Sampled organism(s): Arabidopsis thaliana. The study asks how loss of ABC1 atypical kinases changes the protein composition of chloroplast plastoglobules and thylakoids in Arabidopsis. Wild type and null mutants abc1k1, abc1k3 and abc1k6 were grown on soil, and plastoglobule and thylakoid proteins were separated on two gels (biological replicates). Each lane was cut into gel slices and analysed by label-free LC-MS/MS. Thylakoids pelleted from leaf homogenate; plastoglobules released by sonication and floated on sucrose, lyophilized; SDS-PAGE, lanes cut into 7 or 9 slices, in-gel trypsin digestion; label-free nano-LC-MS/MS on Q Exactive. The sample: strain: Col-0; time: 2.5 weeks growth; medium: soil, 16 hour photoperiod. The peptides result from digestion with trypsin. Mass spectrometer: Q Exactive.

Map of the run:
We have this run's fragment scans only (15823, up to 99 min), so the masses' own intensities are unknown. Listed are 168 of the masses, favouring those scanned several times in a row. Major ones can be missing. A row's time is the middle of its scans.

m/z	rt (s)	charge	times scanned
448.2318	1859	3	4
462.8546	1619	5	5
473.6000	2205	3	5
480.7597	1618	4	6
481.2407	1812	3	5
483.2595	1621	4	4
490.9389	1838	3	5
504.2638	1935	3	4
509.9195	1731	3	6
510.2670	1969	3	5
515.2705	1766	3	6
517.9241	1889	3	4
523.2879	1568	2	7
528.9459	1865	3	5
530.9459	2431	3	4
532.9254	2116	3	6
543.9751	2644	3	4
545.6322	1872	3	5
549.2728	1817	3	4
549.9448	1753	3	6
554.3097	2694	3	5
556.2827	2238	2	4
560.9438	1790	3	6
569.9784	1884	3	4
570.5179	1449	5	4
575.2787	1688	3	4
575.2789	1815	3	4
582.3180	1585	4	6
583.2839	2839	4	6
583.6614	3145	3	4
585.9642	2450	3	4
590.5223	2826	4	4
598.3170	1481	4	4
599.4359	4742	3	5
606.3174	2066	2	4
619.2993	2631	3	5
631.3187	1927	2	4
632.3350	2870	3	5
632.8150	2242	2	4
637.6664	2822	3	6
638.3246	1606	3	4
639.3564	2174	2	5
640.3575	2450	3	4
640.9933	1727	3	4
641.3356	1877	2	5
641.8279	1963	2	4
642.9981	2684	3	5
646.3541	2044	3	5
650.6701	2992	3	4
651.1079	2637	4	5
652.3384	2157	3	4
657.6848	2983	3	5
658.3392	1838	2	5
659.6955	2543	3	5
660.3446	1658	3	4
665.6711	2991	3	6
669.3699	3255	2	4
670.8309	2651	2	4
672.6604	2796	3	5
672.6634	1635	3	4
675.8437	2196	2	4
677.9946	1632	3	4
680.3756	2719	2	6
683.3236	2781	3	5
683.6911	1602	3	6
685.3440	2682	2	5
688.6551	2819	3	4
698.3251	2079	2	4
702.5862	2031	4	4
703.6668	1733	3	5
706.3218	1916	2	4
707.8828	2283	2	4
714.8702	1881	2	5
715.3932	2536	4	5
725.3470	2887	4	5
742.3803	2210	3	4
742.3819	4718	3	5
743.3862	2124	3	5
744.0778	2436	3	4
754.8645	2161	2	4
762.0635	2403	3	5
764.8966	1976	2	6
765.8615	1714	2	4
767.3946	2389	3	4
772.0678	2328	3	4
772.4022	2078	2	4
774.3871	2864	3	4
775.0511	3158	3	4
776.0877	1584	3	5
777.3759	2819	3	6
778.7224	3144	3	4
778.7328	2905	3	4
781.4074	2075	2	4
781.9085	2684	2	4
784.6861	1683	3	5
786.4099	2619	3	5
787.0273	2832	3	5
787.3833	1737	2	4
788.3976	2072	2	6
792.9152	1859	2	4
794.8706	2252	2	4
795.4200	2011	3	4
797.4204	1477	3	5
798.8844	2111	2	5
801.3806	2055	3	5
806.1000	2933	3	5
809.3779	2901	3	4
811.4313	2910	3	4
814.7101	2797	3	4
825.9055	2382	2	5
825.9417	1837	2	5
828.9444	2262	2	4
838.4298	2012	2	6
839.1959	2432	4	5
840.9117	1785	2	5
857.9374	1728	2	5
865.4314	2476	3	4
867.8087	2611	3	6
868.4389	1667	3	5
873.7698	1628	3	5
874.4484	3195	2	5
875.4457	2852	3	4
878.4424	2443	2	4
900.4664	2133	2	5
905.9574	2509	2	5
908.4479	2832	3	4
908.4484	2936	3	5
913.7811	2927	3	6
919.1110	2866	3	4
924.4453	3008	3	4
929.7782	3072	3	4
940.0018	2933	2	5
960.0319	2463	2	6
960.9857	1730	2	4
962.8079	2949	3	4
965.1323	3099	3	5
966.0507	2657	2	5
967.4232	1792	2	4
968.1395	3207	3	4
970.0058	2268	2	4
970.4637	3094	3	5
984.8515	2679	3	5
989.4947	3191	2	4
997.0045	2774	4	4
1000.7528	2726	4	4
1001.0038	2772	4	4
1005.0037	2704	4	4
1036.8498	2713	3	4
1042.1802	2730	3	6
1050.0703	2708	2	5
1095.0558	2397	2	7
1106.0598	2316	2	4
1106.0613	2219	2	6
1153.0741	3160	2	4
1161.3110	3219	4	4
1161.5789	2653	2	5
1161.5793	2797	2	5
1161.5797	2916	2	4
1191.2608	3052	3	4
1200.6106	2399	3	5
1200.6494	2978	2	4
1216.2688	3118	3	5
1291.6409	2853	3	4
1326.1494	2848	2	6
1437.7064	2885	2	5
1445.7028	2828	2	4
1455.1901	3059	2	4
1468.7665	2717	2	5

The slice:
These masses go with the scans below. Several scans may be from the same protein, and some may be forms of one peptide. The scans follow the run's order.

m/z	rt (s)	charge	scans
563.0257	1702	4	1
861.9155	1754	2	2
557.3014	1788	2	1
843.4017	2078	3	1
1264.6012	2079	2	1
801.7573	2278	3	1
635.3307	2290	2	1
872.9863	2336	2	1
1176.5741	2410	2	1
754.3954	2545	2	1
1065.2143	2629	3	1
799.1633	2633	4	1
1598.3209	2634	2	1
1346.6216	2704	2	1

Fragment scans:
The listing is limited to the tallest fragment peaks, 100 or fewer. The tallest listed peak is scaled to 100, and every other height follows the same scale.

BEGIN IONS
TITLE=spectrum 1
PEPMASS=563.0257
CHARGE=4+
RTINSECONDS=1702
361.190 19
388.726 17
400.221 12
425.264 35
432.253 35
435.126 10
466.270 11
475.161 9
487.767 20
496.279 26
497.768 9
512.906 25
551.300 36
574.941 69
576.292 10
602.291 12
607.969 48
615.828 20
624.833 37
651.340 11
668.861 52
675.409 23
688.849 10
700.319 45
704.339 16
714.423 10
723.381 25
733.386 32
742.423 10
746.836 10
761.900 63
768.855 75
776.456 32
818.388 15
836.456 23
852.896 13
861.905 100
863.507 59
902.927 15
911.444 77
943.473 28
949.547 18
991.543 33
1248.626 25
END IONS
Likeliest peptide: AGADIVSVHC[+47.9847]EQQSTIHLHR
Confidence in the match: probable, 90%
From: Ribulose-5-phosphate-3-epimerase, chloroplastic (RPE, Q9SAU2)
Ion assignments: 425.26 y3, 675.41 y5, 776.46 y6, 388.73 y6 2+, 432.25 y7 2+, 991.54 y8, 496.28 y8 2+, 624.83 y10 2+, 700.32 y11 2+, 768.86 y12 2+, 512.91 y12 3+, 818.39 y13 2+, 861.91 y14 2+, 574.94 y14 3+, 911.44 y15 2+, 607.97 y15 3+, 487.77 y8-NH3 2+, 551.30 y9-H2O 2+, 615.83 y10-H2O 2+, 852.90 y14-H2O 2+, 902.93 y15-NH3 2+, 475.16 int. SVHC[+47.9847]

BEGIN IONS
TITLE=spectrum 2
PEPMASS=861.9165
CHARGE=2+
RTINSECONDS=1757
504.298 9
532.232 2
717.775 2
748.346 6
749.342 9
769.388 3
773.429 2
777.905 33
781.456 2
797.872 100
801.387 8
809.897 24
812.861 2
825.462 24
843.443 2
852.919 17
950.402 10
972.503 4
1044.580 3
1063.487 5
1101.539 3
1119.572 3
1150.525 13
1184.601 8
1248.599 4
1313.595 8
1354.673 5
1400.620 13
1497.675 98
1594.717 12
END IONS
Likeliest peptide: KPPSYSISDEDLESR
Confidence in the match: secure, 99%
From: GCN5-related N-acetyltransferase 1, chloroplastic (SNAT2, Q9C666)
Ion assignments: 748.35 y6, 950.40 y8, 1063.49 y9, 1150.53 y10, 1313.60 y11, 1400.62 y12, 1497.68 y13, 749.34 y13 2+, 1594.72 y14, 797.87 y14 2+, 773.43 b7, 852.92 p-H2O 2+

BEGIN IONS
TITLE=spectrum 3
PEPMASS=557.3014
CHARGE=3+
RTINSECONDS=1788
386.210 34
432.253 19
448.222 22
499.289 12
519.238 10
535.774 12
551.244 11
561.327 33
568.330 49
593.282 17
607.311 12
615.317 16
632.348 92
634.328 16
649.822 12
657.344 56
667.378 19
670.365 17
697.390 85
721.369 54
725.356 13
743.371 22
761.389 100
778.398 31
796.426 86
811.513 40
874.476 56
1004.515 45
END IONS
Likeliest peptide: VKPSSPAELEALM[+15.9949]GPK
Confidence in the match: outside chance, 30%
Next best: VKPSSPAELESLMGPK [outside chance, 5%]; none of these [favoured, 65%]
From: Glycine cleavage system H protein 3, mitochondrial (GDH3, Q9LQL0), if the peptide is right
Ion assignments (top candidate): 448.22 y4, 632.35 y6, 761.39 y7, 874.48 y8, 499.29 b5, 667.38 b7, 796.43 b8, 615.32 y6-NH3, 697.39 y7-CH4SO, 743.37 y7-H2O, 778.40 b8-H2O

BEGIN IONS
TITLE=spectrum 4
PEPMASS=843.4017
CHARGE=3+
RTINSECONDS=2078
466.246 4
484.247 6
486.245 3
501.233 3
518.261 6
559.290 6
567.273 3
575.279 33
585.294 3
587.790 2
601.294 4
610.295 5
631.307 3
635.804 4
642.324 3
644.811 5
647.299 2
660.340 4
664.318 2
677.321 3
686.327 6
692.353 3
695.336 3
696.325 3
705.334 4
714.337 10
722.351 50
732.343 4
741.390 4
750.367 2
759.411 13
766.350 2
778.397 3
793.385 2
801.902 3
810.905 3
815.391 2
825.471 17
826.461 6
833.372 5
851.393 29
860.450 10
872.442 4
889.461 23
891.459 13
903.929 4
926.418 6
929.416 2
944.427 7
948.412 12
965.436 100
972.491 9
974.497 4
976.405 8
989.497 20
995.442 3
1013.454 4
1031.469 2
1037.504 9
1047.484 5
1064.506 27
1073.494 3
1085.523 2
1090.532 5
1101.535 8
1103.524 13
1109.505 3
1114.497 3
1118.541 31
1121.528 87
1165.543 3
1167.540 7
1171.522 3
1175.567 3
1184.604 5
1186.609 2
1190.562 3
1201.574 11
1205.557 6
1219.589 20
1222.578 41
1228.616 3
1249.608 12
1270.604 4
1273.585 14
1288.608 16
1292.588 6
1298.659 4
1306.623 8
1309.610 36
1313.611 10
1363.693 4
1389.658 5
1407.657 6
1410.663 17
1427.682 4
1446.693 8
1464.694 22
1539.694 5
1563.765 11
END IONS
Likeliest peptide: KFPGETVTEETSTGVNEFGVEDR
Confidence in the match: secure, 99%
From: Protein CURVATURE THYLAKOID 1D, chloroplastic (CURT1D, Q8LDD3)
Ion assignments: 518.26 y4, 575.28 y5, 722.35 y6, 851.39 y7, 965.44 y8, 1064.51 y9, 1121.53 y10, 1222.58 y11, 1309.61 y12, 1410.66 y13, 1539.69 y14, 559.29 b5, 660.34 b6, 759.41 b7, 860.45 b8, 989.50 b9, 1118.54 b10, 1219.59 b11, 610.30 b11 2+, 1306.62 b12, 1407.66 b13, 1464.69 b14, 1563.77 b15, 903.93 b17 2+, 501.23 y4-NH3, 948.41 y8-NH3, 1047.48 y9-NH3, 1103.52 y10-H2O, 1205.56 y11-NH3, 1292.59 y12-NH3, 926.42 y17-NH3 2+, 642.32 b6-H2O, 741.39 b7-H2O, 486.25 b9-H2O 2+, 1201.57 b11-H2O, 601.29 b11-H2O 2+, 1288.61 b12-H2O, 644.81 b12-H2O 2+, 1389.66 b13-H2O, 695.34 b13-H2O 2+, 1446.69 b14-H2O, 585.29 int. PGETVT

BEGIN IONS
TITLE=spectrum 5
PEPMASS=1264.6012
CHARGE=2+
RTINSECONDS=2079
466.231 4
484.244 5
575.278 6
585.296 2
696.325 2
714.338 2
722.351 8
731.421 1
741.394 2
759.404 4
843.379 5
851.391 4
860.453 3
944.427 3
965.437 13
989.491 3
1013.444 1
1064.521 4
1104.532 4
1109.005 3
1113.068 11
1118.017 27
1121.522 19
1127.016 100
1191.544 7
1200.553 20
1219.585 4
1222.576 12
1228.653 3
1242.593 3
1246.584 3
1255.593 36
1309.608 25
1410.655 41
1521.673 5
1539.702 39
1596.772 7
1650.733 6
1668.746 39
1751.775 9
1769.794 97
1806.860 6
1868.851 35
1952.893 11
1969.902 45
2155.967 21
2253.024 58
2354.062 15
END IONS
Same neutral mass as scan 4, at another charge and at about the same time. The peaks in common include that scan's y7, y8, y9, y10, y11, y12, y13 and y14.
Likeliest peptide: KFPGETVTEETSTGVNEFGVEDR
Confidence in the match: secure, 99%
From: Protein CURVATURE THYLAKOID 1D, chloroplastic (CURT1D, Q8LDD3)
Ion assignments: 575.28 y5, 722.35 y6, 851.39 y7, 965.44 y8, 1064.52 y9, 1121.52 y10, 1222.58 y11, 1309.61 y12, 1410.66 y13, 1539.70 y14, 1668.75 y15, 1769.79 y16, 1868.85 y17, 1969.90 y18, 2155.97 y20, 2253.02 y21, 1127.02 y21 2+, 1200.55 y22 2+, 759.40 b7, 860.45 b8, 989.49 b9, 1219.59 b11, 1806.86 b17, 2354.06 b22, 1521.67 y14-H2O, 1650.73 y15-H2O, 1751.78 y16-H2O, 1952.89 y18-NH3, 1118.02 y21-H2O 2+, 1191.54 y22-H2O 2+, 741.39 b7-H2O, 1255.59 p-H2O 2+, 484.24 int. PGETV

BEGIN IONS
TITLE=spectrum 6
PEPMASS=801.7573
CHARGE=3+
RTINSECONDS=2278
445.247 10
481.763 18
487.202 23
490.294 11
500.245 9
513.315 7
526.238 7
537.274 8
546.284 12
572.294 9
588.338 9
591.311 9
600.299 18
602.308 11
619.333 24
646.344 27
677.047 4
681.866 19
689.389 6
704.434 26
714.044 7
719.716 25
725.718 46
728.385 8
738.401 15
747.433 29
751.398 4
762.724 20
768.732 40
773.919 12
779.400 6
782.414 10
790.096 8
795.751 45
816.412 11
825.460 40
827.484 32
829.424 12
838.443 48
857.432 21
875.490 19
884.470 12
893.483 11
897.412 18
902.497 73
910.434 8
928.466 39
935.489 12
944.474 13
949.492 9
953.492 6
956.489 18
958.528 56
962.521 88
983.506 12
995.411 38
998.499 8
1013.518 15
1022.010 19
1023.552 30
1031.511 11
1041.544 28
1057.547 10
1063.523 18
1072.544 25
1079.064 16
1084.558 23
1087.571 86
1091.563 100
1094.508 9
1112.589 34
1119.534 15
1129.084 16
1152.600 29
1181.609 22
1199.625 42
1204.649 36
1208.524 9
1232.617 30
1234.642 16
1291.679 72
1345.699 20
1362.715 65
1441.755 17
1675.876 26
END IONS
Likeliest peptide: VEEELKEALASLESQKEETIK
Confidence in the match: secure, 99%
From: AT4g32260/F10M6_100 (PDE334, Q42139)
Ion assignments: 490.29 y4, 619.33 y5, 747.43 y6, 875.49 y7, 962.52 y8, 481.76 y8 2+, 1091.56 y9, 546.28 y9 2+, 1204.65 y10, 1291.68 y11, 646.34 y11 2+, 1362.72 y12, 681.87 y12 2+, 738.40 y13 2+, 773.92 y14 2+, 1675.88 y15, 838.44 y15 2+, 902.50 y16 2+, 1023.55 y18 2+, 725.72 y19 3+, 1152.60 y20 2+, 768.73 y20 3+, 487.20 b4, 600.30 b5, 728.39 b6, 857.43 b7, 928.47 b8, 1041.54 b9, 1112.59 b10, 1199.63 b11, 1441.76 b13, 1022.01 b18 2+, 1072.54 b19 2+, 1129.08 b20 2+, 602.31 y5-NH3, 537.27 y9-H2O 2+, 1345.70 y12-NH3, 893.48 y16-H2O 2+, 1079.06 y19-H2O 2+, 1181.61 b11-H2O, 591.31 b11-H2O 2+, 884.47 b16-NH3 2+, 1063.52 b19-H2O 2+, 572.29 a5, 795.75 p-H2O 3+

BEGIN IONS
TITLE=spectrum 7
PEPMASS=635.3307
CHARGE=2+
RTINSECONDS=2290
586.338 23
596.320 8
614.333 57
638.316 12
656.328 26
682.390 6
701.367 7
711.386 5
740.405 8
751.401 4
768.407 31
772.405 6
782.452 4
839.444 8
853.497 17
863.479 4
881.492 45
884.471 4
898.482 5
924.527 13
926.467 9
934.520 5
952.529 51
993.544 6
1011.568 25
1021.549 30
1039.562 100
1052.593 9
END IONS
Likeliest peptide: no reliable match

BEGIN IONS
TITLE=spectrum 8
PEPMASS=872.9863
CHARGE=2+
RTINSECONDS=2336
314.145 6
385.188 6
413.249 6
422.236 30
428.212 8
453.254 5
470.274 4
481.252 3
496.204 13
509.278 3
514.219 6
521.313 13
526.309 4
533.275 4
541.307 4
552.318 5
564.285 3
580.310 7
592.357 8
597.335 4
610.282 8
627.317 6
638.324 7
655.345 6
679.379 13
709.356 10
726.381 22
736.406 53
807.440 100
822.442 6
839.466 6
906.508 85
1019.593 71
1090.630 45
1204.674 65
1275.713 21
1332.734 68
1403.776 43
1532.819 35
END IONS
Likeliest peptide: VIEAGANALVAGSAVFGAK
Confidence in the match: secure, 99%
From: Ribulose-5-phosphate-3-epimerase, chloroplastic (RPE, Q9SAU2)
Ion assignments: 521.31 y5, 679.38 y7, 736.41 y8, 807.44 y9, 906.51 y10, 1019.59 y11, 1090.63 y12, 1204.67 y13, 1275.71 y14, 1332.73 y15, 1403.78 y16, 1532.82 y17, 655.35 b7, 726.38 b8, 839.47 b9, 638.32 b7-NH3, 709.36 b8-NH3, 822.44 b9-NH3, 314.15 int. AGAN

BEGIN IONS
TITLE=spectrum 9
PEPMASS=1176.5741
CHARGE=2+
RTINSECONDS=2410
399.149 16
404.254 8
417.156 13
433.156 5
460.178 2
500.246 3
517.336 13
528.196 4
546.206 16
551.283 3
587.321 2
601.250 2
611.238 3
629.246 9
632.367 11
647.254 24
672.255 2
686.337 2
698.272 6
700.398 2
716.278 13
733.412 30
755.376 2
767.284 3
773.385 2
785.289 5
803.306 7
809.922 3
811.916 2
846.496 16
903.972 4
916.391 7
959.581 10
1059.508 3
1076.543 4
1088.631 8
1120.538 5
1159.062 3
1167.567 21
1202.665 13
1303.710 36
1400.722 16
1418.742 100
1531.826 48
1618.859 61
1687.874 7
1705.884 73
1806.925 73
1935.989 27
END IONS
Likeliest peptide: [+42.0106]-ASSEETSSIDTNELITDLKEK
Confidence in the match: probable, 85%
Next best: none of these [outside chance, 15%]
From: Protein CURVATURE THYLAKOID 1A, chloroplastic (CURT1A, O04616)
Ion assignments: 404.25 y3, 517.34 y4, 632.37 y5, 733.41 y6, 846.50 y7, 959.58 y8, 1088.63 y9, 1202.67 y10, 1303.71 y11, 1418.74 y12, 1531.83 y13, 1618.86 y14, 1705.88 y15, 1806.93 y16, 903.97 y16 2+, 1935.99 y17, 546.21 b5, 647.25 b6, 1400.72 y12-H2O, 1687.87 y15-H2O, 399.15 b4-H2O, 528.20 b5-H2O, 629.25 b6-H2O, 716.28 b7-H2O, 803.31 b8-H2O, 916.39 b9-H2O, 1167.57 p-H2O 2+, 433.16 int. SSEE

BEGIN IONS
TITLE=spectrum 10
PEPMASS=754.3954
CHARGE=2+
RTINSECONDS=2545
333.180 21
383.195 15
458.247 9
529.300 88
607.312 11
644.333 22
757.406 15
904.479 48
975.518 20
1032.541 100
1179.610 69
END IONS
Likeliest peptide: LGSAFGAFLDPVADK
Confidence in the match: secure, 99%
From: CDP-diacylglycerol--glycerol-3-phosphate 3-phosphatidyltransferase 1, chloroplastic/mitochondrial (PGPS1, O80952)
Ion assignments: 333.18 y3, 529.30 y5, 644.33 y6, 757.41 y7, 904.48 y8, 975.52 y9, 1032.54 y10, 1179.61 y11, 458.25 b5-H2O, 383.20 int. DPVA

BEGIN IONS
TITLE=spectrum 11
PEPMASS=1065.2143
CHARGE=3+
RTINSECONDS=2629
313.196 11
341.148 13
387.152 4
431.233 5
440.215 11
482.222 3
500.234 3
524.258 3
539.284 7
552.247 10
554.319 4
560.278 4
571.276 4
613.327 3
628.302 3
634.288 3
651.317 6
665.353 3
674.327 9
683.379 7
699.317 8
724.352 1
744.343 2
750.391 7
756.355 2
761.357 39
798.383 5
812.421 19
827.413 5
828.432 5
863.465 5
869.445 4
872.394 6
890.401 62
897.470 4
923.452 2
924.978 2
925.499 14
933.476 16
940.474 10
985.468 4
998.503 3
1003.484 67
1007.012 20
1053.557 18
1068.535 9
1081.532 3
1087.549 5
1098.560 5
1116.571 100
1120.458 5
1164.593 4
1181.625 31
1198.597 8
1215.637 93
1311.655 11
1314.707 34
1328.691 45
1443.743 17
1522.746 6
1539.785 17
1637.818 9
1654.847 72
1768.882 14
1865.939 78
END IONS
Likeliest peptide: IQAIQEELQQFPNPNEVVLLESNEQQR
Confidence in the match: secure, 99%
From: ATP synthase protein MI25 (ATP4, Q04613)
Ion assignments: 431.23 y3, 560.28 y4, 674.33 y5, 761.36 y6, 890.40 y7, 1003.48 y8, 1116.57 y9, 1215.64 y10, 1314.71 y11, 1443.74 y12, 1654.85 y14, 1768.88 y15, 1865.94 y16, 933.48 y16 2+, 1007.01 y17 2+, 683.38 b6, 812.42 b7, 925.50 b8, 1053.56 b9, 1181.63 b10, 1328.69 b11, 1539.79 b13, 872.39 y7-H2O, 985.47 y8-H2O, 1098.56 y9-H2O, 1198.60 y10-NH3, 1637.82 y14-NH3, 998.50 y17-NH3 2+, 665.35 b6-H2O, 1164.59 b10-NH3, 1311.66 b11-NH3, 1522.75 b13-NH3, 341.15 int. PNE, 387.15 int. QEE, 440.22 int. PNEV, 500.23 int. IQEE, 539.28 int. PNEVV, 552.25 int. PNPNE, 651.32 int. PNPNEV

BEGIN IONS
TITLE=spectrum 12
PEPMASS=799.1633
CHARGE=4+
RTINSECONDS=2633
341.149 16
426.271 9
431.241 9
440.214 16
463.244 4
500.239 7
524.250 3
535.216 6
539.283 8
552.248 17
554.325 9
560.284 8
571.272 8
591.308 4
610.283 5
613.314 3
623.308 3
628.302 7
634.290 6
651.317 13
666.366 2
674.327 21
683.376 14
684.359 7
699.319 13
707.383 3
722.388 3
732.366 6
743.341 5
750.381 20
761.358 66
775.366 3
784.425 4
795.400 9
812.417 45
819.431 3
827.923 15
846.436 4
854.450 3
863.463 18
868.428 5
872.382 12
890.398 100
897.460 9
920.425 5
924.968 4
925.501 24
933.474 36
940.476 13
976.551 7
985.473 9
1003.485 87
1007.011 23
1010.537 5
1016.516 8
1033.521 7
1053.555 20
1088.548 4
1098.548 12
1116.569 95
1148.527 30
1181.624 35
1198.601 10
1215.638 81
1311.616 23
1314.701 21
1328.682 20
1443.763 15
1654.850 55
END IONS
Same neutral mass as scan 11, in a different charge state and at about the same time. Shared peaks include that scan's y8, y9, y10, y11, y12, y14, y16 2+ and y17 2+.
Likeliest peptide: IQAIQEELQQFPNPNEVVLLESNEQQR
Confidence in the match: secure, 99%
From: ATP synthase protein MI25 (ATP4, Q04613)
Ion assignments: 431.24 y3, 560.28 y4, 674.33 y5, 761.36 y6, 890.40 y7, 1003.49 y8, 1116.57 y9, 1215.64 y10, 1314.70 y11, 1443.76 y12, 722.39 y12 2+, 1654.85 y14, 827.92 y14 2+, 933.47 y16 2+, 1007.01 y17 2+, 426.27 b4, 554.33 b5, 683.38 b6, 812.42 b7, 925.50 b8, 1053.56 b9, 1181.62 b10, 1328.68 b11, 743.34 y6-H2O, 872.38 y7-H2O, 985.47 y8-H2O, 1098.55 y9-H2O, 1198.60 y10-NH3, 924.97 y16-NH3 2+, 795.40 b7-NH3, 784.43 a7, 341.15 int. PNE, 440.21 int. PNEV, 500.24 int. IQEE, 539.28 int. PNEVV, 651.32 int. PNPNEV

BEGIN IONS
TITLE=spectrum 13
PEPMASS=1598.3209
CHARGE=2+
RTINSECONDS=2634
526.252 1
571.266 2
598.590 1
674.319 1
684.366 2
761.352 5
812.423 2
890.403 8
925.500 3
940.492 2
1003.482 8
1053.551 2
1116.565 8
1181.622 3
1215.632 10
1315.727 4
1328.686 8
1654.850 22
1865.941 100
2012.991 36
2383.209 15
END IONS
Likeliest peptide: IQAIQEELQQFPNPNEVVLLESNEQQR at M+2
Confidence in the match: probable, 90%
From: ATP synthase protein MI25 (ATP4, Q04613)
Ion assignments: 674.32 y5, 761.35 y6, 890.40 y7, 1003.48 y8, 1116.57 y9, 1215.63 y10, 1654.85 y14, 1865.94 y16, 2012.99 y17, 812.42 b7, 925.50 b8, 1053.55 b9, 1181.62 b10, 1328.69 b11

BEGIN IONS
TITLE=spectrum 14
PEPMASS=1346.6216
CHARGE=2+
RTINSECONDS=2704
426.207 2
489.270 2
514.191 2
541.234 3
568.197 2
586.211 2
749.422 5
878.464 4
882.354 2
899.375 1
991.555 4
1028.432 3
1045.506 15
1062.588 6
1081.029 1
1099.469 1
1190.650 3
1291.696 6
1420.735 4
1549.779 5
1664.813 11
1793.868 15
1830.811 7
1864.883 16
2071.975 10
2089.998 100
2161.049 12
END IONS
Likeliest peptide: NSNSEAPQAEDEETQALEFLNDIK
Confidence in the match: secure, 99%
From: Protein CURVATURE THYLAKOID 1D, chloroplastic (CURT1D, Q8LDD3)
Ion assignments: 489.27 y4, 749.42 y6, 878.46 y7, 991.56 y8, 1062.59 y9, 1190.65 y10, 1291.70 y11, 1420.74 y12, 1549.78 y13, 1664.81 y14, 1793.87 y15, 1864.88 y16, 2090.00 y18, 1045.51 y18 2+, 2161.05 y19, 1081.03 y19 2+, 1028.43 b10, 2071.98 y18-H2O, 514.19 b5-H2O, 586.21 b6-NH3, 882.35 b9-NH3

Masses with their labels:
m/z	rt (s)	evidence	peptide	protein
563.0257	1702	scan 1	AGADIVSVHC[+47.9847]EQQSTIHLHR	RPE
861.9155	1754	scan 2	KPPSYSISDEDLESR	SNAT2
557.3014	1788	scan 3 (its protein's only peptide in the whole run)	VKPSSPAELEALM[+15.9949]GPK (only a guess)	GDH3, if the peptide is right (rests on one peptide)
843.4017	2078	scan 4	KFPGETVTEETSTGVNEFGVEDR	CURT1D
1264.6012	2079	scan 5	KFPGETVTEETSTGVNEFGVEDR	CURT1D
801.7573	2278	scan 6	VEEELKEALASLESQKEETIK	PDE334
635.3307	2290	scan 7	unknown	-
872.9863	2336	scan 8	VIEAGANALVAGSAVFGAK	RPE
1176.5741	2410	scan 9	[+42.0106]-ASSEETSSIDTNELITDLKEK	CURT1A
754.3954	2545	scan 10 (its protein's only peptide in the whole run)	LGSAFGAFLDPVADK	PGPS1 (rests on one peptide)
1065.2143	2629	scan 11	IQAIQEELQQFPNPNEVVLLESNEQQR	ATP4
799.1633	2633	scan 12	IQAIQEELQQFPNPNEVVLLESNEQQR	ATP4
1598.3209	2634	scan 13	IQAIQEELQQFPNPNEVVLLESNEQQR at M+2	ATP4
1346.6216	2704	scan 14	NSNSEAPQAEDEETQALEFLNDIK	CURT1D

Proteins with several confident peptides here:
- Scans 1 and 8: 2 peptides of Ribulose-5-phosphate-3-epimerase, chloroplastic (RPE, Q9SAU2). These scans cover residues 137-156 and 243-261 of its 281 residues.
- Scans 4, 5 and 14: 2 peptides of Protein CURVATURE THYLAKOID 1D, chloroplastic (CURT1D, Q8LDD3). These scans cover residues 55-77 and 88-111 of its 193 residues.